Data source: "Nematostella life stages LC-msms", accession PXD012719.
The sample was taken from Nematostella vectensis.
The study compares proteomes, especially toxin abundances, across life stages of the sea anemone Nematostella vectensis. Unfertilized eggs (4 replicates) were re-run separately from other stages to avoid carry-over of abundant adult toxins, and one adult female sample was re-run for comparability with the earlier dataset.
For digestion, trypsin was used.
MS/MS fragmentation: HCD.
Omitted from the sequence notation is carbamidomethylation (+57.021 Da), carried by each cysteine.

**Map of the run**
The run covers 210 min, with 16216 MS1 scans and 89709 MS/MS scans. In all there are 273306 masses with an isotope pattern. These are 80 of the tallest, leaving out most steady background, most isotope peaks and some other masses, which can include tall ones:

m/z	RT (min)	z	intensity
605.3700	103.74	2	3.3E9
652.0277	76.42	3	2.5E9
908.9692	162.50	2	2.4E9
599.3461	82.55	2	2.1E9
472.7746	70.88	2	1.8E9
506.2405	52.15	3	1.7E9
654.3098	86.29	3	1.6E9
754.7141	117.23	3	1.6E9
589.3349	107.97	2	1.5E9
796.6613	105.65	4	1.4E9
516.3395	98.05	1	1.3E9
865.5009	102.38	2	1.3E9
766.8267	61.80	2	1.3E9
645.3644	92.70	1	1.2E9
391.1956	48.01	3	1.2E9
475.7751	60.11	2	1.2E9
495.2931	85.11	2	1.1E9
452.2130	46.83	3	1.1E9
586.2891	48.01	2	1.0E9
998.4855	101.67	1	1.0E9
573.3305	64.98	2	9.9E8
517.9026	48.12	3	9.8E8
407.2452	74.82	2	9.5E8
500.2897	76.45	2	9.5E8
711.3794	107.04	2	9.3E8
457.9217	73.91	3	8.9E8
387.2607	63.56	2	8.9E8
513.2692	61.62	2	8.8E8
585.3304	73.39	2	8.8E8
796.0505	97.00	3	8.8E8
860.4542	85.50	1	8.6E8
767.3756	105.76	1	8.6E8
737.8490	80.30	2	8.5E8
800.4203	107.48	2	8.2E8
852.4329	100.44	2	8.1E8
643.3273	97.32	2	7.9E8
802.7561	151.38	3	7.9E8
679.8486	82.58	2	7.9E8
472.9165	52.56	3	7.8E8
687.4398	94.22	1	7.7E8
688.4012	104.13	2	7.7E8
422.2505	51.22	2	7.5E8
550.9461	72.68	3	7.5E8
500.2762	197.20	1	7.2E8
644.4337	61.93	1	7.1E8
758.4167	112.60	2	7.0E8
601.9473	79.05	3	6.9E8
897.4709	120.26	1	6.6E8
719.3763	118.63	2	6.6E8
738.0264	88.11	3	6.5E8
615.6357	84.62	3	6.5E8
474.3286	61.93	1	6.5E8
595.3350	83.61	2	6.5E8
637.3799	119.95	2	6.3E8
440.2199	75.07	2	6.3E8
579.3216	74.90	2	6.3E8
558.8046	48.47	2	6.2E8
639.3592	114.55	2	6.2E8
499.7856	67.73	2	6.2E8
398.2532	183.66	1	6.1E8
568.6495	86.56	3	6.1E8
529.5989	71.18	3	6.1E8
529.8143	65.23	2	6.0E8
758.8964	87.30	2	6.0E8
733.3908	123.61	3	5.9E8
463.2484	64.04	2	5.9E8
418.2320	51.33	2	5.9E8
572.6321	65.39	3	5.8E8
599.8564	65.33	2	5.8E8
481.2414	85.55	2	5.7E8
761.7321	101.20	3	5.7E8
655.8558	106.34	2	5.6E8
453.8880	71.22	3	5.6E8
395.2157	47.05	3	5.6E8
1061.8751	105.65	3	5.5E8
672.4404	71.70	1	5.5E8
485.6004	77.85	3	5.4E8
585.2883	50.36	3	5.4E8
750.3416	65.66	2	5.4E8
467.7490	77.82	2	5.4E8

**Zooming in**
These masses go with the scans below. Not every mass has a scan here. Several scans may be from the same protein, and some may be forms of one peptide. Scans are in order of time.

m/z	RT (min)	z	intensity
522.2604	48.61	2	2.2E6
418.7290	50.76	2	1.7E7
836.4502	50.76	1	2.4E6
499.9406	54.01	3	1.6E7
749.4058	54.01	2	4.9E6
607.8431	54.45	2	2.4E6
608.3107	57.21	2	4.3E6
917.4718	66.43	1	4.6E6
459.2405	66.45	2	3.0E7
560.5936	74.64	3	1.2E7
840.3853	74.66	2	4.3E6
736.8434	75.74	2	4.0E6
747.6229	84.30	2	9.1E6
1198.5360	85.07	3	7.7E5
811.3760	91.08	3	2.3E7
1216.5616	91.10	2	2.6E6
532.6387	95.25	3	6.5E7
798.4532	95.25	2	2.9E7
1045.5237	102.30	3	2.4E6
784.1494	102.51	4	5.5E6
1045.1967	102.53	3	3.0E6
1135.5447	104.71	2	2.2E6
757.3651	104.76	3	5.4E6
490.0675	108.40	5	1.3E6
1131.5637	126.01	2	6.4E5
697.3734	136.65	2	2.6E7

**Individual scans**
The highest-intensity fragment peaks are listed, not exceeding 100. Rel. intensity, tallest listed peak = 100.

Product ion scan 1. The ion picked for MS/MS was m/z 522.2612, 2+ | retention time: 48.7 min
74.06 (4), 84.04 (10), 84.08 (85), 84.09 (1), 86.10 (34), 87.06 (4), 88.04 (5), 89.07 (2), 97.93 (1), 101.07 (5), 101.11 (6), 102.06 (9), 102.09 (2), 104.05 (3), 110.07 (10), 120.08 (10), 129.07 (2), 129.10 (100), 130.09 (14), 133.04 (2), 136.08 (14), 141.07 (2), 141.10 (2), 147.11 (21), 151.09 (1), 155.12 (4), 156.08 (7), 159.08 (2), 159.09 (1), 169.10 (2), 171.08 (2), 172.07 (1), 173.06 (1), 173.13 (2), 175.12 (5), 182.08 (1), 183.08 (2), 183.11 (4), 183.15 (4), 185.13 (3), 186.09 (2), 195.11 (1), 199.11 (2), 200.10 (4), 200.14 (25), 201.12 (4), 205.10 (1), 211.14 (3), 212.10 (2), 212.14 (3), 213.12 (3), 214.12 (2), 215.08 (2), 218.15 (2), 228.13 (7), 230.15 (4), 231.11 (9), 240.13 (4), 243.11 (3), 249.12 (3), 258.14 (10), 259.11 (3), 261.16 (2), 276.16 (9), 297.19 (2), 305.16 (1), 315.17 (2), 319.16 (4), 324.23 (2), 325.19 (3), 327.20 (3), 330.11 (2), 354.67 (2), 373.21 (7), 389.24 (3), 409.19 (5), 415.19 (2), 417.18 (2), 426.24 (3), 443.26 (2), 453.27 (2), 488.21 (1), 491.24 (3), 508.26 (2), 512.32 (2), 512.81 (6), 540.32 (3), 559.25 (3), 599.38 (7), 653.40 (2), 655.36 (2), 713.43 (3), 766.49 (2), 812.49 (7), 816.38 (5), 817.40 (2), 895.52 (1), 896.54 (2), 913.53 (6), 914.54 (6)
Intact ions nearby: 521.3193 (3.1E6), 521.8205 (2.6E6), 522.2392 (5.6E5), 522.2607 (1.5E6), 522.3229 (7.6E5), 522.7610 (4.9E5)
Top hit: NISAVAASSSH [likely, 65%]
From: Actin-interacting protein 1 (NEMVEDRAFT_v1g164461, A7RZB4), if the peptide is right
Assignments: 156.08 = y1; 243.11 = y2; 417.18 = y4; 488.21 = y5; 559.25 = y6; 816.38 = y9; 228.13 = b2; 315.17 = b3; 87.06 = a1; 200.14 = a2; 86.10 = imm L/I; 110.07 = imm H

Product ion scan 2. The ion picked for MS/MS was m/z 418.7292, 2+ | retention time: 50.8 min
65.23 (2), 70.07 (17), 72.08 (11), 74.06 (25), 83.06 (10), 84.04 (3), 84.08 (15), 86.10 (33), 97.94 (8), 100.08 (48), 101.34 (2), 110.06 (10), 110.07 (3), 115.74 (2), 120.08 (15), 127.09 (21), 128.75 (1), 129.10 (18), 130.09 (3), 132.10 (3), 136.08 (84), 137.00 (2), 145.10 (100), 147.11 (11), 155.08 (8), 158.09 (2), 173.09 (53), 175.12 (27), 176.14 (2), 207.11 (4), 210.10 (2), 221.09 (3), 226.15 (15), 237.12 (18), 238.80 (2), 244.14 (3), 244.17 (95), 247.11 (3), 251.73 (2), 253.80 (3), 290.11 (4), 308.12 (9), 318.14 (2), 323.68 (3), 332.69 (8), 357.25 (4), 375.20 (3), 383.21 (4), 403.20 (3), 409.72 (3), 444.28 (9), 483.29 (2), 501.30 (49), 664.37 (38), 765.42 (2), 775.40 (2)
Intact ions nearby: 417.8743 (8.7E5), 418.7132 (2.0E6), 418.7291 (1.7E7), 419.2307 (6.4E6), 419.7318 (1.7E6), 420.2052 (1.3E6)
Top hit: ATYGSLPK [confident, 99%]
From: Actin-interacting protein 1 (NEMVEDRAFT_v1g164461, A7RZB4)
Assignments: 147.11 = y1; 244.17 = y2; 357.25 = y3; 444.28 = y4; 501.30 = y5; 664.37 = y6; 332.69 = y6^2; 765.42 = y7; 383.21 = y7^2; 173.09 = b2; 129.10 = y1-H2O; 130.09 = y1-NH3; 226.15 = y2-H2O; 483.29 = y5-H2O; 323.68 = y6-H2O^2; 155.08 = b2-H2O; 318.14 = b3-H2O; 145.10 = a2; 409.72 = precursor-H2O^2; 221.09 = int YG; 290.11 = int YGS-H2O; 308.12 = int YGS; 70.07 = imm P; 74.06 = imm T; 84.08 = imm K-NH3; 86.10 = imm L/I; 136.08 = imm Y

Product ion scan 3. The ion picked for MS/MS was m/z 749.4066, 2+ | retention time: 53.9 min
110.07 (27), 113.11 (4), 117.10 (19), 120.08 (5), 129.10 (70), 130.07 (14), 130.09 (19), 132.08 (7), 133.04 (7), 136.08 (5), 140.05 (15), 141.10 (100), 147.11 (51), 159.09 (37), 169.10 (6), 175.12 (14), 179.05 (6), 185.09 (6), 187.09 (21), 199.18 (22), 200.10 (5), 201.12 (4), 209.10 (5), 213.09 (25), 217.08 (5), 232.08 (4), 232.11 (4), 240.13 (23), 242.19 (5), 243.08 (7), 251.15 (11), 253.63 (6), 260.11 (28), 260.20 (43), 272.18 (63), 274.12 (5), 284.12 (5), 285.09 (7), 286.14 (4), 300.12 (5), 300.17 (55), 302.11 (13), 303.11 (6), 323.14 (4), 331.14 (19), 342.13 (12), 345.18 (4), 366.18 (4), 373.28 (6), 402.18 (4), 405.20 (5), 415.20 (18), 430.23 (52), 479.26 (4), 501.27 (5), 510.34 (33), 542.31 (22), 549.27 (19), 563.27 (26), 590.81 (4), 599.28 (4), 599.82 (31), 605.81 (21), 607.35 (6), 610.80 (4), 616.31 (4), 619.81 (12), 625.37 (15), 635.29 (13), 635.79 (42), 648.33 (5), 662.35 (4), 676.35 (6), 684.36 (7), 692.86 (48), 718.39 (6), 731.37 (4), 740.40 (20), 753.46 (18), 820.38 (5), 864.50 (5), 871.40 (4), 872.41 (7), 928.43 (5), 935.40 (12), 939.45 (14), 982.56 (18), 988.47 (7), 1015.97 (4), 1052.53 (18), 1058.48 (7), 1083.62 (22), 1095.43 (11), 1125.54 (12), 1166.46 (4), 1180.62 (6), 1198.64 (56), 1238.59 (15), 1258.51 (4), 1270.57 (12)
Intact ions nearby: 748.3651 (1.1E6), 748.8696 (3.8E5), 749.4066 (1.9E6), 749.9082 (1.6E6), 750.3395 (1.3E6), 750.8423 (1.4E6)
Top hit: IWDTTQKDHLLK [confident, 99%]
From: Actin-interacting protein 1 (NEMVEDRAFT_v1g164461, A7RZB4)
Assignments: 147.11 = y1; 260.20 = y2; 373.28 = y3; 510.34 = y4; 625.37 = y5; 753.46 = y6; 982.56 = y8; 1083.62 = y9; 542.31 = y9^2; 1198.64 = y10; 599.82 = y10^2; 692.86 = y11^2; 300.17 = b2; 415.20 = b3; 988.47 = b8; 1125.54 = b9; 563.27 = b9^2; 619.81 = b10^2; 676.35 = b11^2; 129.10 = y1-H2O; 130.09 = y1-NH3; 242.19 = y2-H2O; 607.35 = y5-H2O; 864.50 = y7-NH3; 1180.62 = y10-H2O; 590.81 = y10-H2O^2; 684.36 = y11-NH3^2; 599.28 = b5-H2O; 610.80 = b10-H2O^2; 272.18 = a2; 740.40 = precursor-H2O^2; 217.08 = int DT; 251.15 = int HL; 274.12 = int WD-CO; 302.11 = int WD; 366.18 = int DHL; 479.26 = int DHLL; 110.07 = imm H; 159.09 = imm W

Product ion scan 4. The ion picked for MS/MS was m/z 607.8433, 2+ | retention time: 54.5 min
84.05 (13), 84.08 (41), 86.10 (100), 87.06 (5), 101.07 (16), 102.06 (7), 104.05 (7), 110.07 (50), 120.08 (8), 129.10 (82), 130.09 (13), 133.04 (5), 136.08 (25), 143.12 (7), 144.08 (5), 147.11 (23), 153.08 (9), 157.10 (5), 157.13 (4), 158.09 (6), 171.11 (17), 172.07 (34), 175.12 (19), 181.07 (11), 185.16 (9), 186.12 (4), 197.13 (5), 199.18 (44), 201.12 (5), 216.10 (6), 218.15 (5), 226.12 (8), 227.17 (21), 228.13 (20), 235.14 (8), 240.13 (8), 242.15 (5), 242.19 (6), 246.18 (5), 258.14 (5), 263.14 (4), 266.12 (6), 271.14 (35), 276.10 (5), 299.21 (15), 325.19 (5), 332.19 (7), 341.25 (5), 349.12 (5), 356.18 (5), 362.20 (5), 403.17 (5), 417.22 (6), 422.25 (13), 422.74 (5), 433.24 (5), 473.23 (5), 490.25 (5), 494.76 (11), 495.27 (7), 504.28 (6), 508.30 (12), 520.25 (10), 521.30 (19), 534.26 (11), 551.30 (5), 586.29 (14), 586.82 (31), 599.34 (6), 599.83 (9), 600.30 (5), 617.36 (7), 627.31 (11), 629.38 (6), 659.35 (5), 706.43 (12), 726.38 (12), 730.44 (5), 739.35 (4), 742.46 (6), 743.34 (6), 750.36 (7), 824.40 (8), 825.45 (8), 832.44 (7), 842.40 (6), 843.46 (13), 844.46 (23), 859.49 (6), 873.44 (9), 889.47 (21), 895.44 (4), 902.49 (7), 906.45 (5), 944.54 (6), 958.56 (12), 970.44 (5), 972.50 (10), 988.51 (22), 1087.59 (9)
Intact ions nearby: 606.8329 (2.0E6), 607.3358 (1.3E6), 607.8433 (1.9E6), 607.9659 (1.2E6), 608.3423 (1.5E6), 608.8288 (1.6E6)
Top hit: IIYVVHDEVK [confident, 99%]
From: Proteasome subunit alpha type (NEMVEDRAFT_v1g235516, A7SIA2)
Assignments: 147.11 = y1; 246.18 = y2; 490.25 = y4; 627.31 = y5; 726.38 = y6; 825.45 = y7; 988.51 = y8; 494.76 = y8^2; 551.30 = y9^2; 227.17 = b2; 129.10 = y1-H2O; 130.09 = y1-NH3; 473.23 = y4-NH3; 199.18 = a2; 84.05 = imm E-H2O; 84.08 = imm K-NH3; 86.10 = imm L/I; 102.06 = imm E; 110.07 = imm H; 136.08 = imm Y

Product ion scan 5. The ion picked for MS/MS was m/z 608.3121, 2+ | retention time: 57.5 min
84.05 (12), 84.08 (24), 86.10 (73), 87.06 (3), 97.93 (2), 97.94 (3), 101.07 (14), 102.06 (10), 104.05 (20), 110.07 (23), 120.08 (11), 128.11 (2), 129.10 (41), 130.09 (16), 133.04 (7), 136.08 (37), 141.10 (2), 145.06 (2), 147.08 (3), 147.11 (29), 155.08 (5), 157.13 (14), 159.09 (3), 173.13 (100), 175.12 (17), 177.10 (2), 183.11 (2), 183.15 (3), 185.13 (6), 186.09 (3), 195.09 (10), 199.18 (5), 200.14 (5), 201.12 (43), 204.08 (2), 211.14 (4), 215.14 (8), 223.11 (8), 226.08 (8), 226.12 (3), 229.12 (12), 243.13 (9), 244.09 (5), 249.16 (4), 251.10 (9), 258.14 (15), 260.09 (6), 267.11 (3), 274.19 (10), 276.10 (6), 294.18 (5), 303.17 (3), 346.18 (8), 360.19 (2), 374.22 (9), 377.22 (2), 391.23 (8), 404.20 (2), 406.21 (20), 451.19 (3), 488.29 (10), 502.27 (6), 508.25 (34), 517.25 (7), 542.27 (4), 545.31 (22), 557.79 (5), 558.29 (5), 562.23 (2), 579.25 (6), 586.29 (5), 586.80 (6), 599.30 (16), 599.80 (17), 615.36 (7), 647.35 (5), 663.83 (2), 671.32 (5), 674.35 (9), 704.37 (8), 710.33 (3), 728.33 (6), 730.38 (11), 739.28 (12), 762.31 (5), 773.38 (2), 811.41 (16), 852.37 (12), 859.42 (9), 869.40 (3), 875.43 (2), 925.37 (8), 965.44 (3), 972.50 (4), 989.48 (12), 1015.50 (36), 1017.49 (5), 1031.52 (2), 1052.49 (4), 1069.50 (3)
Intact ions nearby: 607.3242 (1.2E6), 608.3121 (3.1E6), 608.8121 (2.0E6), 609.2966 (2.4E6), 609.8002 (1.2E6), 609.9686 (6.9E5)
Top hit: TVGFHEGPPFK [confident, 99%]
From: Actin-interacting protein 1 (NEMVEDRAFT_v1g164461, A7RZB4)
Assignments: 147.11 = y1; 294.18 = y2; 391.23 = y3; 488.29 = y4; 545.31 = y5; 674.35 = y6; 811.41 = y7; 406.21 = y7^2; 1015.50 = y9; 508.25 = y9^2; 557.79 = y10^2; 201.12 = b2; 258.14 = b3; 542.27 = b5; 671.32 = b6; 728.33 = b7; 1069.50 = b10; 129.10 = y1-H2O; 130.09 = y1-NH3; 183.11 = b2-H2O; 710.33 = b7-H2O; 404.20 = b8-H2O^2; 173.13 = a2; 599.80 = precursor-NH3^2; 155.08 = int GP; 267.11 = int HE; 84.05 = imm E-H2O; 84.08 = imm K-NH3; 102.06 = imm E; 110.07 = imm H; 120.08 = imm F; 558.29 = y10^2+i

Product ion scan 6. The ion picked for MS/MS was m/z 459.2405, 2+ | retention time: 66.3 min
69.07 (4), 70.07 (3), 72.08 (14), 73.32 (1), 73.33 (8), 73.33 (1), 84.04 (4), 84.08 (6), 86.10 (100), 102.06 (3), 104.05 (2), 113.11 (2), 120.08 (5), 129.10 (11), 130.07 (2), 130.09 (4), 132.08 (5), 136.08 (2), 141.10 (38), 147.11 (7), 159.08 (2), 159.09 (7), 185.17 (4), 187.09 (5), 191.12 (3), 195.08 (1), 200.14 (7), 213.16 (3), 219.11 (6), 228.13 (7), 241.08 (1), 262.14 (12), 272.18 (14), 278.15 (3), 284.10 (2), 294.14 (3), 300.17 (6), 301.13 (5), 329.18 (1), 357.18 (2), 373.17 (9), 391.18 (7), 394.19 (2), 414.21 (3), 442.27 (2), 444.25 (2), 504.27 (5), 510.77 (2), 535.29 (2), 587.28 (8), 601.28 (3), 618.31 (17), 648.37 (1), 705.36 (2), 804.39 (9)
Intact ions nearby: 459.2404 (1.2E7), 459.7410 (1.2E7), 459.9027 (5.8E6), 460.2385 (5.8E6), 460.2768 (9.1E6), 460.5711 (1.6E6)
Top hit: IWNIEDK [confident, 99%]
From: Actin-interacting protein 1 (NEMVEDRAFT_v1g164461, A7RZB4)
Assignments: 147.11 = y1; 262.14 = y2; 391.18 = y3; 504.27 = y4; 618.31 = y5; 804.39 = y6; 300.17 = b2; 414.21 = b3; 129.10 = y1-H2O; 130.09 = y1-NH3; 373.17 = y3-H2O; 601.28 = y5-NH3; 394.19 = y6-NH3^2; 272.18 = a2; 200.14 = int NI-CO; 228.13 = int NI; 301.13 = int WN; 357.18 = int NIE; 84.04 = imm E-H2O; 84.08 = imm K-NH3; 86.10 = imm L/I; 102.06 = imm E; 159.09 = imm W

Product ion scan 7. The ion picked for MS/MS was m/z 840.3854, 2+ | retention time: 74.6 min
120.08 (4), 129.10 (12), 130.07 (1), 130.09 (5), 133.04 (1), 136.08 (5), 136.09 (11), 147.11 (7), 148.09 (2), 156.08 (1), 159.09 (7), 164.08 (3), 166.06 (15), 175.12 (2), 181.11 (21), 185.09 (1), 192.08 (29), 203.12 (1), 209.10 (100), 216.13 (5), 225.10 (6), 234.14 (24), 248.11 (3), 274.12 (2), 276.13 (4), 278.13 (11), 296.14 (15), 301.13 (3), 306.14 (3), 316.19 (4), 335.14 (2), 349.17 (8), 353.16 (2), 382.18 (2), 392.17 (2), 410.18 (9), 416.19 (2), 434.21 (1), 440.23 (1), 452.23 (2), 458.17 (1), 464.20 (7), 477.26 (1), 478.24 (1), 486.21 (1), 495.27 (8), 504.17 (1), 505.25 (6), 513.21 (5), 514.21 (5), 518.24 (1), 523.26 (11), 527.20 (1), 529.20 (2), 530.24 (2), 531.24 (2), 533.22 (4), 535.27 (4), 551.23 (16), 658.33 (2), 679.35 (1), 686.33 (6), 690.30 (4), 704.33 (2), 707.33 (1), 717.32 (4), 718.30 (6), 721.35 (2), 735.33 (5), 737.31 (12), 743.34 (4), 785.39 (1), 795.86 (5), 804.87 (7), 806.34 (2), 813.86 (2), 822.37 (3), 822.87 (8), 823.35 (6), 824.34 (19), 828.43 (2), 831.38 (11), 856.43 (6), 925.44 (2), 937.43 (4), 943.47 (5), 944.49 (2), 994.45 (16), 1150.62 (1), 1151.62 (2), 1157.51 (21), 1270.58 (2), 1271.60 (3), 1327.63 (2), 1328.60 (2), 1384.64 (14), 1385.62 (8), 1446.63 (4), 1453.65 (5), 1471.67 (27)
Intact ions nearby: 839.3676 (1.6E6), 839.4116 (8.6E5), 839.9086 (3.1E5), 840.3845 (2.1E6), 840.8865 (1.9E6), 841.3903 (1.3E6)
Top hit: AHSGGIYGLSWSDDSK [confident, 99%]
From: Actin-interacting protein 1 (NEMVEDRAFT_v1g164461, A7RZB4)
Assignments: 147.11 = y1; 234.14 = y2; 349.17 = y3; 464.20 = y4; 551.23 = y5; 737.31 = y6; 824.34 = y7; 937.43 = y8; 994.45 = y9; 1157.51 = y10; 1270.58 = y11; 1327.63 = y12; 1384.64 = y13; 1471.67 = y14; 804.87 = y15^2; 209.10 = b2; 296.14 = b3; 353.16 = b4; 410.18 = b5; 523.26 = b6; 686.33 = b7; 743.34 = b8; 856.43 = b9; 943.47 = b10; 1446.63 = b14; 129.10 = y1-H2O; 130.09 = y1-NH3; 216.13 = y2-H2O; 533.22 = y5-H2O; 806.34 = y7-H2O; 1453.65 = y14-H2O; 795.86 = y15-H2O^2; 278.13 = b3-H2O; 335.14 = b4-H2O; 392.17 = b5-H2O; 505.25 = b6-H2O; 925.44 = b10-H2O; 181.11 = a2; 382.18 = a5; 495.27 = a6; 658.33 = a7; 828.43 = a9; 831.38 = precursor-H2O^2; 225.10 = int HS; 274.12 = int SW; 504.17 = int WSDD; 136.08 = imm Y; 159.09 = imm W

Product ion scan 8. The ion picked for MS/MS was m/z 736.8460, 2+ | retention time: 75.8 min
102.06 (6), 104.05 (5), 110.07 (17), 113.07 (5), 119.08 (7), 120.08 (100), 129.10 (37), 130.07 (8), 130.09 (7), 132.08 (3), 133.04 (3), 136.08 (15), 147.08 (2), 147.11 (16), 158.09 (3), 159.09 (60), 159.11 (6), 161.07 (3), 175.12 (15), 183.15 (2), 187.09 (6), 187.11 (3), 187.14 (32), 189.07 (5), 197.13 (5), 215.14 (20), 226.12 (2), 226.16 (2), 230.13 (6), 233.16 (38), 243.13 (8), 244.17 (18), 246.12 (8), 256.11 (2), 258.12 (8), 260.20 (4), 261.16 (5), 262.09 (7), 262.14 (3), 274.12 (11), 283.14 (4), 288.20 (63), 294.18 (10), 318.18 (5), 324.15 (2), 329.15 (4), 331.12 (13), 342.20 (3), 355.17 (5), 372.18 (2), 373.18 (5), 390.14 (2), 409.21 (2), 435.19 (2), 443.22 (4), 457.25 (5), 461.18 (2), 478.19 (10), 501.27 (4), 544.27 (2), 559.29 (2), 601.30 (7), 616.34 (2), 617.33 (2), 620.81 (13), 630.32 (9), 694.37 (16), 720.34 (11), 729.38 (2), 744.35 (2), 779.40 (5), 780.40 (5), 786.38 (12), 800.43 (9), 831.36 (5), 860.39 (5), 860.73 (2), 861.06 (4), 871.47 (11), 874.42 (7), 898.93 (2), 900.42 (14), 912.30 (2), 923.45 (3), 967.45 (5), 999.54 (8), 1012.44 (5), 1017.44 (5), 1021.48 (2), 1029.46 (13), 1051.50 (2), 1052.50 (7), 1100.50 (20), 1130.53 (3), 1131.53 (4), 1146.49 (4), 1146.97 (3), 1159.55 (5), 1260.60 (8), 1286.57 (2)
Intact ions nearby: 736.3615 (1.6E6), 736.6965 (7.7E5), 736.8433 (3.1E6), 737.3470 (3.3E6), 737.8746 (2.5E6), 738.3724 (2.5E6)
Top hit: VSWAENGQGSYFK [confident, 99%]
From: Actin-interacting protein 1 (NEMVEDRAFT_v1g164461, A7RZB4)
Assignments: 147.11 = y1; 294.18 = y2; 457.25 = y3; 544.27 = y4; 601.30 = y5; 786.38 = y7; 900.42 = y8; 1029.46 = y9; 1100.50 = y10; 1286.57 = y11; 187.11 = b2; 373.18 = b3; 129.10 = y1-H2O; 130.09 = y1-NH3; 1012.44 = y9-NH3; 355.17 = b3-H2O; 159.11 = a2; 102.06 = imm E; 120.08 = imm F; 136.08 = imm Y; 159.09 = imm W

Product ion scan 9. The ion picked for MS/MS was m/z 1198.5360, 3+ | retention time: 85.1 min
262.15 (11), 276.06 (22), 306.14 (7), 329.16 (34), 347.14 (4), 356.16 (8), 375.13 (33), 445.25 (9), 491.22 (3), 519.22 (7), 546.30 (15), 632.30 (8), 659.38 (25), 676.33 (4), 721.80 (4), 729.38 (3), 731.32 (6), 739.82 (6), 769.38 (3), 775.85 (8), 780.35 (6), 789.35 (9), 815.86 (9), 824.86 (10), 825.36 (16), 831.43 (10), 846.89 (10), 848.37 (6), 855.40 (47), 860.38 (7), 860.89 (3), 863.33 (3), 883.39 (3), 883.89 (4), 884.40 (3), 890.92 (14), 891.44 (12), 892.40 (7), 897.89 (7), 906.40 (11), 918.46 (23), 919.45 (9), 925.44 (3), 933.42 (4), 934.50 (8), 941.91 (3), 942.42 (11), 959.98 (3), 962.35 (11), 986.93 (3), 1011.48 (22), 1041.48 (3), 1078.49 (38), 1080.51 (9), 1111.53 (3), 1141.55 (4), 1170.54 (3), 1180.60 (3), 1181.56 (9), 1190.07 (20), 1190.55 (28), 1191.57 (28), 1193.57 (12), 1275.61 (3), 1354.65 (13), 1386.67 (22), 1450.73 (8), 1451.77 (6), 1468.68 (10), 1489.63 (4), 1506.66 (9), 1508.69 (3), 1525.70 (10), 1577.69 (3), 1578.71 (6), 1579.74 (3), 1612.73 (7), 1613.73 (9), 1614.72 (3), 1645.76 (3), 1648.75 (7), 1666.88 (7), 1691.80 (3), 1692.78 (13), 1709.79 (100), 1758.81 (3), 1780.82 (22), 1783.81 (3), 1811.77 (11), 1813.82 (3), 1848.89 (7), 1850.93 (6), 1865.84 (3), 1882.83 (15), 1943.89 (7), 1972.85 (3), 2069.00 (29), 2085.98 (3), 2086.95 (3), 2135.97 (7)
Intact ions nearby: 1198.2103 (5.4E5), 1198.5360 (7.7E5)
Top hit: CDVYTDHAKDTTVAAYAPSGNYICSGDITGNVR with an M+2 precursor [probable, 90%]
From: Actin-interacting protein 1 (NEMVEDRAFT_v1g164461, A7RZB4)
Assignments: 445.25 = y4; 546.30 = y5; 659.38 = y6; 831.43 = y8; 918.46 = y9; 1078.49 = y10; 1191.57 = y11; 1354.65 = y12; 1468.68 = y13; 1525.70 = y14; 1612.73 = y15; 1709.79 = y16; 855.40 = y16^2; 1780.82 = y17; 890.92 = y17^2; 1943.89 = y18; 2085.98 = y20; 276.06 = b2; 375.13 = b3; 962.35 = b8; 1506.66 = b13; 1577.69 = b14; 789.35 = b14^2; 1648.75 = b15; 824.86 = b15^2; 1811.77 = b16; 906.40 = b16^2; 1882.83 = b17; 941.91 = b17^2; 1508.69 = y14-NH3; 1691.80 = y16-H2O; 1692.78 = y16-NH3; 846.89 = y16-NH3^2; 1489.63 = b13-NH3; 780.35 = b14-H2O^2; 815.86 = b15-H2O^2; 897.89 = b16-NH3^2; 933.42 = b17-NH3^2; 347.14 = a3; 306.14 = int AAY; 356.16 = int PSGN; 519.22 = int PSGNY; 632.30 = int PSGNYI; 825.36 = b15^2+i; 1578.71 = b14+i; 1613.73 = y15+i

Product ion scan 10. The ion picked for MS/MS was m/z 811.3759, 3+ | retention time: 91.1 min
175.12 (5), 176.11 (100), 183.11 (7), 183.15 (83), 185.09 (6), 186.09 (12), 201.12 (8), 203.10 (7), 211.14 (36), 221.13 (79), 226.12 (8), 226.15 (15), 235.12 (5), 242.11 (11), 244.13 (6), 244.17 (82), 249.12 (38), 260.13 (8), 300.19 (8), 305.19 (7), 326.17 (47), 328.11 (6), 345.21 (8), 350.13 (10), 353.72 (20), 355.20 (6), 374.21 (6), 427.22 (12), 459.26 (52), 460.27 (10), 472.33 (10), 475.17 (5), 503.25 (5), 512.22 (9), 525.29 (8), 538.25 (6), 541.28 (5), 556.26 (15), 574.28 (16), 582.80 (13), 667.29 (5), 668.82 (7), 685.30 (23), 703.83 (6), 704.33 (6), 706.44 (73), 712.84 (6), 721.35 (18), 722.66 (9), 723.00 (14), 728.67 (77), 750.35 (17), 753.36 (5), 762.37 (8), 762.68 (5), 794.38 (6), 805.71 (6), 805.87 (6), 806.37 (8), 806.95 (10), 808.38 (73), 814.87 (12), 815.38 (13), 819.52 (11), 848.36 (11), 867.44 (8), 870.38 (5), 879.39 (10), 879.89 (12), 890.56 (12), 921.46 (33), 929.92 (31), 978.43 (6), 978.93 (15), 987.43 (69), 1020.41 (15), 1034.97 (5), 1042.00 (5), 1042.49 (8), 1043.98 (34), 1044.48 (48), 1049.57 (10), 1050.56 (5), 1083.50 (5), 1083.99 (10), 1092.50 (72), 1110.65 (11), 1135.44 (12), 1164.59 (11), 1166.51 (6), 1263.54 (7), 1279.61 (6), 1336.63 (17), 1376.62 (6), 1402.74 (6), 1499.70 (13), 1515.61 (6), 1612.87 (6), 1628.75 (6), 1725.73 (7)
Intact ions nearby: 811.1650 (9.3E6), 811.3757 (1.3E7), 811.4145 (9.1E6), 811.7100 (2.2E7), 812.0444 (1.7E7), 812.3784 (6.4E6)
Top hit: FTPLDTEEYGDDKISFDSQPK [confident, 99%]
From: Actin-interacting protein 1 (NEMVEDRAFT_v1g164461, A7RZB4)
Assignments: 244.17 = y2; 721.35 = y6; 808.38 = y7; 921.46 = y8; 1049.57 = y9; 525.29 = y9^2; 1164.59 = y10; 582.80 = y10^2; 1279.61 = y11; 1336.63 = y12; 668.82 = y12^2; 1499.70 = y13; 750.35 = y13^2; 1628.75 = y14; 814.87 = y14^2; 879.39 = y15^2; 1043.98 = y18^2; 1092.50 = y19^2; 728.67 = y19^3; 249.12 = b2; 459.26 = b4; 574.28 = b5; 929.92 = b16^2; 987.43 = b17^2; 226.15 = y2-H2O; 355.20 = y3-NH3; 704.33 = y6-NH3; 805.87 = y14-H2O^2; 870.38 = y15-H2O^2; 1034.97 = y18-H2O^2; 1083.50 = y19-H2O^2; 1083.99 = y19-NH3^2; 978.43 = b17-H2O^2; 978.93 = b17-NH3^2; 221.13 = a2; 183.11 = int IS-H2O; 183.15 = int PL-CO; 201.12 = int IS; 211.14 = int PL; 226.12 = int QP; 244.13 = int DK; 326.17 = int PLD; 350.13 = int EYG; 427.22 = int TPLD; 475.17 = int DTEE; 556.26 = int PLDTE; 685.30 = int PLDTEE; 806.37 = y14-H2O^2+i; 815.38 = y14^2+i; 879.89 = y15^2+i; 1044.48 = y18^2+i

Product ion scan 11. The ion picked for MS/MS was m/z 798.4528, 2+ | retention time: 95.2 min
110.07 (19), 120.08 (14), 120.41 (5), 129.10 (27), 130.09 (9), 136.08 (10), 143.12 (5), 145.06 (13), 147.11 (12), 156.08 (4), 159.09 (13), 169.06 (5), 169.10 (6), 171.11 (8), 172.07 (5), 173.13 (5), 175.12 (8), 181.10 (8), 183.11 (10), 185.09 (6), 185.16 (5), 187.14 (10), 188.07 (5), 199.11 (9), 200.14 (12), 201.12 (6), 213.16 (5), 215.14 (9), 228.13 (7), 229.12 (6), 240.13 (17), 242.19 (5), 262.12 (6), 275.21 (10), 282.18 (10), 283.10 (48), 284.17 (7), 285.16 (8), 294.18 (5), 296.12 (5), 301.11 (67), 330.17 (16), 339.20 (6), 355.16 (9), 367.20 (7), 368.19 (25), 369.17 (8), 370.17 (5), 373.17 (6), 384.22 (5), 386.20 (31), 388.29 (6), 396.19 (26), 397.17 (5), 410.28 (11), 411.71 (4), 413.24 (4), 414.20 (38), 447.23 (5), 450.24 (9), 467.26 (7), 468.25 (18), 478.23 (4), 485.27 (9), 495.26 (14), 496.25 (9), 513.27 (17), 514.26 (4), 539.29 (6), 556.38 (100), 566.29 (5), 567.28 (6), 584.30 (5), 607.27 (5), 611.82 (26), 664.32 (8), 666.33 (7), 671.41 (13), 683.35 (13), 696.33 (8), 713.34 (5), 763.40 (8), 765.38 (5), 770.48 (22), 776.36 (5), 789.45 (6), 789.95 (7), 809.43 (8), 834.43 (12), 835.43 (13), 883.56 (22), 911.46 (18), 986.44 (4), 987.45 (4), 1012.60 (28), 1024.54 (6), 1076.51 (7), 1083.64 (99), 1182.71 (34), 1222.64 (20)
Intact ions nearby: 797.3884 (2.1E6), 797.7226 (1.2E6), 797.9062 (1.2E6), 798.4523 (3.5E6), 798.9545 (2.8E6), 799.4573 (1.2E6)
Top hit: EGNLVAEIVDPALKK [confident, 99%]
From: Actin-interacting protein 1 (NEMVEDRAFT_v1g164461, A7RZB4)
Assignments: 147.11 = y1; 275.21 = y2; 388.29 = y3; 556.38 = y5; 671.41 = y6; 770.48 = y7; 883.56 = y8; 1012.60 = y9; 1083.64 = y10; 1182.71 = y11; 301.11 = b3; 414.20 = b4; 513.27 = b5; 584.30 = b6; 713.34 = b7; 129.10 = y1-H2O; 130.09 = y1-NH3; 169.06 = b2-H2O; 283.10 = b3-H2O; 396.19 = b4-H2O; 397.17 = b4-NH3; 495.26 = b5-H2O; 566.29 = b6-H2O; 567.28 = b6-NH3; 386.20 = a4; 485.27 = a5; 789.45 = precursor-H2O^2; 143.12 = int VA-CO; 169.10 = int PA; 171.11 = int VA; 172.07 = int GN; 185.16 = int LV-CO; 200.14 = int NL-CO; 213.16 = int LV; 228.13 = int NL; 242.19 = int LK; 282.18 = int PAL; 285.16 = int GNL; 384.22 = int GNLV; 410.28 = int PALK; 413.24 = int LVAE; 789.95 = precursor-H2O^2+i

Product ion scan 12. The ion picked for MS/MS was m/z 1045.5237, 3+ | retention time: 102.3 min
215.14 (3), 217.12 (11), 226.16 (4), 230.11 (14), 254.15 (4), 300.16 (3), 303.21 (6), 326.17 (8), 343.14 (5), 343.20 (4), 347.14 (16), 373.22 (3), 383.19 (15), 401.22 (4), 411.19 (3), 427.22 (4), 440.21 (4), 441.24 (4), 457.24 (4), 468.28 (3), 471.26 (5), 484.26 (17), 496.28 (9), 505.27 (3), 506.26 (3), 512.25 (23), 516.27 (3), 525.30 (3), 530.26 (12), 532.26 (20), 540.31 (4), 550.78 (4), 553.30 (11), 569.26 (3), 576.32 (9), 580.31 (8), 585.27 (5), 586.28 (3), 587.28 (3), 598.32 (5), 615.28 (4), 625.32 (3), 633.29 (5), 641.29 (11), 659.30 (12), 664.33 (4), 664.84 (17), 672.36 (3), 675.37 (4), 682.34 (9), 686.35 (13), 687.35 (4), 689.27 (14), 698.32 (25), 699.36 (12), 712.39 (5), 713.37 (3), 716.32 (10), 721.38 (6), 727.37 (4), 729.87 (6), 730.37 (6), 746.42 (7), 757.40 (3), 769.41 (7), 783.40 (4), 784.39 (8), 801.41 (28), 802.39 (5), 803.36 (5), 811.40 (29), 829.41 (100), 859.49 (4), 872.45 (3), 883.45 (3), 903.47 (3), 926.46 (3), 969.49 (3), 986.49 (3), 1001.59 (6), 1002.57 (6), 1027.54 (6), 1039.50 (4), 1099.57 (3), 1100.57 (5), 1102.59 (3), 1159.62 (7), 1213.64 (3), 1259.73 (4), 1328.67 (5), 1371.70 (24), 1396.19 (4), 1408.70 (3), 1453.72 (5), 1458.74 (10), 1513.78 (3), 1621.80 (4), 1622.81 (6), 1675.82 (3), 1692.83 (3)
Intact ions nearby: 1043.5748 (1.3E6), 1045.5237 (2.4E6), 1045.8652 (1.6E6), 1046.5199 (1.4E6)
Top hit: TQISGEKQEVIDLAYSPDGGWLAVASDRK with an M+1 precursor [probable, 90%]
From: Actin-interacting protein 1 (NEMVEDRAFT_v1g164461, A7RZB4)
Assignments: 303.21 = y2; 505.27 = y4; 576.32 = y5; 675.37 = y6; 746.42 = y7; 859.49 = y8; 1102.59 = y10; 1159.62 = y11; 580.31 = y11^2; 1371.70 = y13; 686.35 = y13^2; 1458.74 = y14; 729.87 = y14^2; 1621.80 = y15; 811.40 = y15^2; 1692.83 = y16; 903.47 = y17^2; 1396.19 = y26^2; 230.11 = b2; 343.20 = b3; 872.45 = b8; 1100.57 = b10; 550.78 = b10^2; 1213.64 = b11; 1328.67 = b12; 664.84 = b12^2; 721.38 = b13^2; 1675.82 = b15; 401.22 = y3-NH3; 802.39 = y15-H2O^2; 326.17 = b3-NH3; 727.37 = b7-NH3; 598.32 = b11-H2O^2; 1039.50 = precursor-NH3^3; 300.16 = int DLA; 730.37 = y14^2+i; 1622.81 = y15+i

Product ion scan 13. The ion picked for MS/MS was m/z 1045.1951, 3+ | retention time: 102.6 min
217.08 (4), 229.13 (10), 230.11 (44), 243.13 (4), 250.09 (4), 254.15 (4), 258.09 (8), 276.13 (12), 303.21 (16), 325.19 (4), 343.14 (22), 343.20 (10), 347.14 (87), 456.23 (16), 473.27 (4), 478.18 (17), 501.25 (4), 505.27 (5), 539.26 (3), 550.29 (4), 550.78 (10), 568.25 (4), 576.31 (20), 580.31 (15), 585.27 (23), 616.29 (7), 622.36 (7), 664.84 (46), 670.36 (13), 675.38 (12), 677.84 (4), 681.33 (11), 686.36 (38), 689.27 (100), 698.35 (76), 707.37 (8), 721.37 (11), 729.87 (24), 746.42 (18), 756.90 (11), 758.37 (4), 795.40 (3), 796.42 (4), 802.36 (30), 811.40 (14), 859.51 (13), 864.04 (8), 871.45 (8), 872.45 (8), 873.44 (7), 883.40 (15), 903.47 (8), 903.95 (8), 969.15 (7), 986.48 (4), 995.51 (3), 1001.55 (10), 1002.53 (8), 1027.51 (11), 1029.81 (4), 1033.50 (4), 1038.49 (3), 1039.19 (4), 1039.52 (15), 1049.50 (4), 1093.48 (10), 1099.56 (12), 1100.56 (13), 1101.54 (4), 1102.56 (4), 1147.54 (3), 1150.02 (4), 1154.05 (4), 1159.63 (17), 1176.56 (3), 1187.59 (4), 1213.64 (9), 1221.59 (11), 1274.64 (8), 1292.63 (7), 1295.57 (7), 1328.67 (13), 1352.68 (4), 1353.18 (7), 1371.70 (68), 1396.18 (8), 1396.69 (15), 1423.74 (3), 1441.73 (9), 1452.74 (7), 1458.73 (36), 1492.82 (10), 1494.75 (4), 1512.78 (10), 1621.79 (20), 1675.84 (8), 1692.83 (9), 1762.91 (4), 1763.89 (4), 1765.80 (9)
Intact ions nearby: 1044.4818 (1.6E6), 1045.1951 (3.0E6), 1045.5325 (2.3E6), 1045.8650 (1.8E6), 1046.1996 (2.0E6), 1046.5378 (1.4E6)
Top hit: TQISGEKQEVIDLAYSPDGGWLAVASDRK [confident, 99%]
From: Actin-interacting protein 1 (NEMVEDRAFT_v1g164461, A7RZB4)
Assignments: 303.21 = y2; 505.27 = y4; 576.31 = y5; 675.38 = y6; 746.42 = y7; 859.51 = y8; 1159.63 = y11; 580.31 = y11^2; 1274.64 = y12; 1371.70 = y13; 686.36 = y13^2; 1458.73 = y14; 729.87 = y14^2; 1621.79 = y15; 811.40 = y15^2; 1692.83 = y16; 903.47 = y17^2; 1352.68 = y25^2; 1452.74 = y27^2; 230.11 = b2; 343.20 = b3; 616.29 = b6; 872.45 = b8; 501.25 = b9^2; 1100.56 = b10; 550.78 = b10^2; 1213.64 = b11; 1328.67 = b12; 664.84 = b12^2; 721.37 = b13^2; 1512.78 = b14; 756.90 = b14^2; 1675.84 = b15; 677.84 = y13-NH3^2; 325.19 = b3-H2O; 1423.74 = b13-H2O; 1221.59 = b23-NH3^2; 1039.19 = precursor-H2O^3; 1039.52 = precursor-NH3^3; 1353.18 = y25^2+i

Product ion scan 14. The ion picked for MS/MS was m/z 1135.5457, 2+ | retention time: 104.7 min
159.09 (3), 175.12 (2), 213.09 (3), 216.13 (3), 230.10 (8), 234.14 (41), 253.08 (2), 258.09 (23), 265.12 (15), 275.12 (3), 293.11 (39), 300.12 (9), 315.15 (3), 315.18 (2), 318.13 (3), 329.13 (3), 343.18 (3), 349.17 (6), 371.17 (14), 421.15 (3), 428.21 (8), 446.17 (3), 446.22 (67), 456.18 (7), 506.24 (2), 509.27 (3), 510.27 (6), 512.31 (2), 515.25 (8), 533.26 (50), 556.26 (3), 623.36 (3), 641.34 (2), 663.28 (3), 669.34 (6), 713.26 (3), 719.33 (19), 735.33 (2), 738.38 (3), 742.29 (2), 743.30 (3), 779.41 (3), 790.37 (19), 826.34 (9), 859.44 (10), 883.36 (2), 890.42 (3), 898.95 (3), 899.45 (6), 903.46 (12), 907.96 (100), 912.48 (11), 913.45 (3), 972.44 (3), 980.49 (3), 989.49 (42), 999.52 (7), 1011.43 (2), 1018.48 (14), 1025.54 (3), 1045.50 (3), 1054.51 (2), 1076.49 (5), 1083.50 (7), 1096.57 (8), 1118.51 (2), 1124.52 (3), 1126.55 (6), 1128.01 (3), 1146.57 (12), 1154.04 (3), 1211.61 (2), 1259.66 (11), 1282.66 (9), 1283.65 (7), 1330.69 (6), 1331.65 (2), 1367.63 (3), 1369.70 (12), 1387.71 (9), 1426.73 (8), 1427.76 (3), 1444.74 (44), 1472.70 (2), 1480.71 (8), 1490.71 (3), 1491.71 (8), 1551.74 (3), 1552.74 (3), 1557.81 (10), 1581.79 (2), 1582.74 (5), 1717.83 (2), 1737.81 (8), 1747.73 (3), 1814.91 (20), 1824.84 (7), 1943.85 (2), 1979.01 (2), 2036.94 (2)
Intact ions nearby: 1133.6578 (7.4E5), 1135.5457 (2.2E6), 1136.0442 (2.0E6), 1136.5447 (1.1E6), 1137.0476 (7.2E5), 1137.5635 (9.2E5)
Top hit: YEYPCIGGAIKDIAWSPDSK [confident, 99%]
From: Actin-interacting protein 1 (NEMVEDRAFT_v1g164461, A7RZB4)
Assignments: 234.14 = y2; 349.17 = y3; 446.22 = y4; 533.26 = y5; 719.33 = y6; 790.37 = y7; 903.46 = y8; 1018.48 = y9; 1146.57 = y10; 1259.66 = y11; 1330.69 = y12; 1387.71 = y13; 1444.74 = y14; 1557.81 = y15; 779.41 = y15^2; 1717.83 = y16; 859.44 = y16^2; 1814.91 = y17; 907.96 = y17^2; 989.49 = y18^2; 293.11 = b2; 456.18 = b3; 713.26 = b5; 826.34 = b6; 883.36 = b7; 1011.43 = b9; 1124.52 = b10; 1367.63 = b12; 1480.71 = b13; 1551.74 = b14; 1737.81 = b15; 1824.84 = b16; 2036.94 = b18; 216.13 = y2-H2O; 428.21 = y4-H2O; 515.25 = y5-H2O; 1369.70 = y13-H2O; 1426.73 = y14-H2O; 898.95 = y17-H2O^2; 899.45 = y17-NH3^2; 980.49 = y18-H2O^2; 1045.50 = y19-NH3^2; 265.12 = a2; 1126.55 = precursor-H2O^2; 213.09 = int PD; 230.10 = int PC-CO; 258.09 = int PC; 300.12 = int SPD; 371.17 = int PCI; 421.15 = int YPC; 159.09 = imm W; 1552.74 = b14+i

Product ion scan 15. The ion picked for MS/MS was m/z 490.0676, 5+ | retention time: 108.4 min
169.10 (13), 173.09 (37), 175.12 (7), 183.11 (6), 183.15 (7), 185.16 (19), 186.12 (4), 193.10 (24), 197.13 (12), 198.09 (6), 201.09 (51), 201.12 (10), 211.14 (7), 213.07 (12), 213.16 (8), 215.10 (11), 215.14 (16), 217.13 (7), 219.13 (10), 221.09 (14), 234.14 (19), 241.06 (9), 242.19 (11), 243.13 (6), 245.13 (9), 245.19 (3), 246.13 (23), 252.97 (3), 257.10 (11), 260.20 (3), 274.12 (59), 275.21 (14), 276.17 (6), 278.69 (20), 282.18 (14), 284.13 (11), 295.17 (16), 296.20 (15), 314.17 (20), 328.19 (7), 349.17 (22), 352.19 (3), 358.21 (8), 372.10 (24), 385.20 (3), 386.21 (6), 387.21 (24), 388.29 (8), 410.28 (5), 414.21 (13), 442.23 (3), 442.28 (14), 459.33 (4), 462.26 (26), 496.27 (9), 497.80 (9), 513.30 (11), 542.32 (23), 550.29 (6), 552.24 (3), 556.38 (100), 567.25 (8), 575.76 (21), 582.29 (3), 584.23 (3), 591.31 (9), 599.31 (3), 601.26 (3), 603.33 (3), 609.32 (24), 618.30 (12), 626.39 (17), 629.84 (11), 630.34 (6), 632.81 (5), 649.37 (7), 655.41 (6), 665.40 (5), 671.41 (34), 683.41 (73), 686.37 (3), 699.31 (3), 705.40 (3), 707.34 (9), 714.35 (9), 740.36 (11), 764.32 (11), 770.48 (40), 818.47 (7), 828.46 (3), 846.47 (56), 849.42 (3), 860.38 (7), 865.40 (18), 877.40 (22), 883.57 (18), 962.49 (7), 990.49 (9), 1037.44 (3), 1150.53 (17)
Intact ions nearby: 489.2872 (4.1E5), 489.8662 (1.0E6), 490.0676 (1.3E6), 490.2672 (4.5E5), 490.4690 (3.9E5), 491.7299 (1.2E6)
Top hit: LCLYDGKEGNLVAEIVDPALKK with an M+1 precursor [confident, 99%]
From: Actin-interacting protein 1 (NEMVEDRAFT_v1g164461, A7RZB4)
Assignments: 275.21 = y2; 388.29 = y3; 459.33 = y4; 556.38 = y5; 278.69 = y5^2; 671.41 = y6; 770.48 = y7; 883.57 = y8; 442.28 = y8^2; 542.32 = y10^2; 274.12 = b2; 387.21 = b3; 1150.53 = b10; 575.76 = b10^2; 497.80 = y9-H2O^2; 567.25 = b10-NH3^2; 246.13 = a2; 282.18 = int PAL; 284.13 = int DPA; 314.17 = int AEI; 328.19 = int IVD; 410.28 = int PALK

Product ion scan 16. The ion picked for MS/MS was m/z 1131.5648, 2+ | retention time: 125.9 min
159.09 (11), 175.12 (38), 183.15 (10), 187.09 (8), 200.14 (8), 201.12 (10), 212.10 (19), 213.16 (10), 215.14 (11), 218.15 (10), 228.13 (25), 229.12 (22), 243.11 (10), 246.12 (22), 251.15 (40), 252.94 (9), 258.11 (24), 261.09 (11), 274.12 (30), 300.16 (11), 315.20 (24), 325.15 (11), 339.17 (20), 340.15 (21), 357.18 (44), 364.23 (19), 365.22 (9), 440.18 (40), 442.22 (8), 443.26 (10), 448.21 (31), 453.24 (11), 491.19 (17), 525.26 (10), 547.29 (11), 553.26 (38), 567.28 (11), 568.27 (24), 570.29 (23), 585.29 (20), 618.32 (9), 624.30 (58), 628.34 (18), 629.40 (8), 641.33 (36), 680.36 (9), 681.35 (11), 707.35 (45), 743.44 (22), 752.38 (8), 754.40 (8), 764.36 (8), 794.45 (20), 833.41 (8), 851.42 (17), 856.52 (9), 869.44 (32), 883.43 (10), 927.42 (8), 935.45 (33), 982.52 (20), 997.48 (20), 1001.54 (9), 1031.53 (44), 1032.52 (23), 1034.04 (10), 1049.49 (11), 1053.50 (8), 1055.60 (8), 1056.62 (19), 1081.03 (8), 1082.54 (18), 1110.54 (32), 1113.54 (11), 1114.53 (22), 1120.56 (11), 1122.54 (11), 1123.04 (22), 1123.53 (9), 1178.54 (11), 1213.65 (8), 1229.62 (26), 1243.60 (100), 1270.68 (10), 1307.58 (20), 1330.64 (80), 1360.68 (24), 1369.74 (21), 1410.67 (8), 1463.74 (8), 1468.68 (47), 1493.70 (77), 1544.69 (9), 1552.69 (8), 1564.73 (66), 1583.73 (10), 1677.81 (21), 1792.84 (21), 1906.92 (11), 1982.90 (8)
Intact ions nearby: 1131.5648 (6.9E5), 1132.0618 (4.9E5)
Top hit: QEVIDLAYSPDGGWLAVASDR [probable, 90%]
From: Actin-interacting protein 1 (NEMVEDRAFT_v1g164461, A7RZB4)
Assignments: 175.12 = y1; 448.21 = y4; 547.29 = y5; 618.32 = y6; 1031.53 = y10; 1243.60 = y12; 1330.64 = y13; 1493.70 = y14; 1564.73 = y15; 1677.81 = y16; 1792.84 = y17; 258.11 = b2; 357.18 = b3; 585.29 = b5; 339.17 = b3-H2O; 340.15 = b3-NH3; 453.24 = b4-NH3; 567.28 = b5-H2O; 568.27 = b5-NH3; 680.36 = b6-H2O; 681.35 = b6-NH3; 752.38 = b7-NH3; 1122.54 = precursor-H2O^2; 1123.04 = precursor-NH3^2; 300.16 = int DLA; 159.09 = imm W

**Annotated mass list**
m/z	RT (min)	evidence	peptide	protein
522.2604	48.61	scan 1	NISAVAASSSH (uncertain)	Actin-interacting protein 1 (A7RZB4), if the peptide is right
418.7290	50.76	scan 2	ATYGSLPK	Actin-interacting protein 1 (A7RZB4)
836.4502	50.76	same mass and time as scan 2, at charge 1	ATYGSLPK	Actin-interacting protein 1 (A7RZB4)
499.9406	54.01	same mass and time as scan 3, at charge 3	IWDTTQKDHLLK	Actin-interacting protein 1 (A7RZB4)
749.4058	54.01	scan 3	IWDTTQKDHLLK	Actin-interacting protein 1 (A7RZB4)
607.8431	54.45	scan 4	IIYVVHDEVK	Proteasome subunit alpha type (A7SIA2)
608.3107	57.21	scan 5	TVGFHEGPPFK	Actin-interacting protein 1 (A7RZB4)
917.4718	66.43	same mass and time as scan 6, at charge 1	IWNIEDK	Actin-interacting protein 1 (A7RZB4)
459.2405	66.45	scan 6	IWNIEDK	Actin-interacting protein 1 (A7RZB4)
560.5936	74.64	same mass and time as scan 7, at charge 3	AHSGGIYGLSWSDDSK	Actin-interacting protein 1 (A7RZB4)
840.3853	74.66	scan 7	AHSGGIYGLSWSDDSK	Actin-interacting protein 1 (A7RZB4)
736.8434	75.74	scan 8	VSWAENGQGSYFK	Actin-interacting protein 1 (A7RZB4)
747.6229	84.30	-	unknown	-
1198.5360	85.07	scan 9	CDVYTDHAKDTTVAAYAPSGNYICSGDITGNVR with an M+2 precursor	Actin-interacting protein 1 (A7RZB4)
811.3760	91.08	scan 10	FTPLDTEEYGDDKISFDSQPK	Actin-interacting protein 1 (A7RZB4)
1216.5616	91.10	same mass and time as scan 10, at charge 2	FTPLDTEEYGDDKISFDSQPK	Actin-interacting protein 1 (A7RZB4)
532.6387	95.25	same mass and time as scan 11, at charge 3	EGNLVAEIVDPALKK	Actin-interacting protein 1 (A7RZB4)
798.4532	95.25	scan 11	EGNLVAEIVDPALKK	Actin-interacting protein 1 (A7RZB4)
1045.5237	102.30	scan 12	TQISGEKQEVIDLAYSPDGGWLAVASDRK with an M+1 precursor	Actin-interacting protein 1 (A7RZB4)
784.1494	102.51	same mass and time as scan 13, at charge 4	TQISGEKQEVIDLAYSPDGGWLAVASDRK	Actin-interacting protein 1 (A7RZB4)
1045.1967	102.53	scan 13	TQISGEKQEVIDLAYSPDGGWLAVASDRK	Actin-interacting protein 1 (A7RZB4)
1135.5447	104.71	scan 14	YEYPCIGGAIKDIAWSPDSK	Actin-interacting protein 1 (A7RZB4)
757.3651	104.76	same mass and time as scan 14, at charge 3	YEYPCIGGAIKDIAWSPDSK	Actin-interacting protein 1 (A7RZB4)
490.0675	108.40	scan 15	LCLYDGKEGNLVAEIVDPALKK with an M+1 precursor	Actin-interacting protein 1 (A7RZB4)
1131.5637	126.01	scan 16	QEVIDLAYSPDGGWLAVASDR	Actin-interacting protein 1 (A7RZB4)
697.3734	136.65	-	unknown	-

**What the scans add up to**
- Scans 2, 3, 5, 6, 7, 8, 9, 10, 11, 12, 13, 14, 15 and 16: 13 peptides of Actin-interacting protein 1 (NEMVEDRAFT_v1g164461, A7RZB4). These scans cover residues 7-14, 51-115, 171-181, 214-251, 264-270, 349-361, 390-410 and 483-511 of its 606 residues. Scan 1 may belong here too.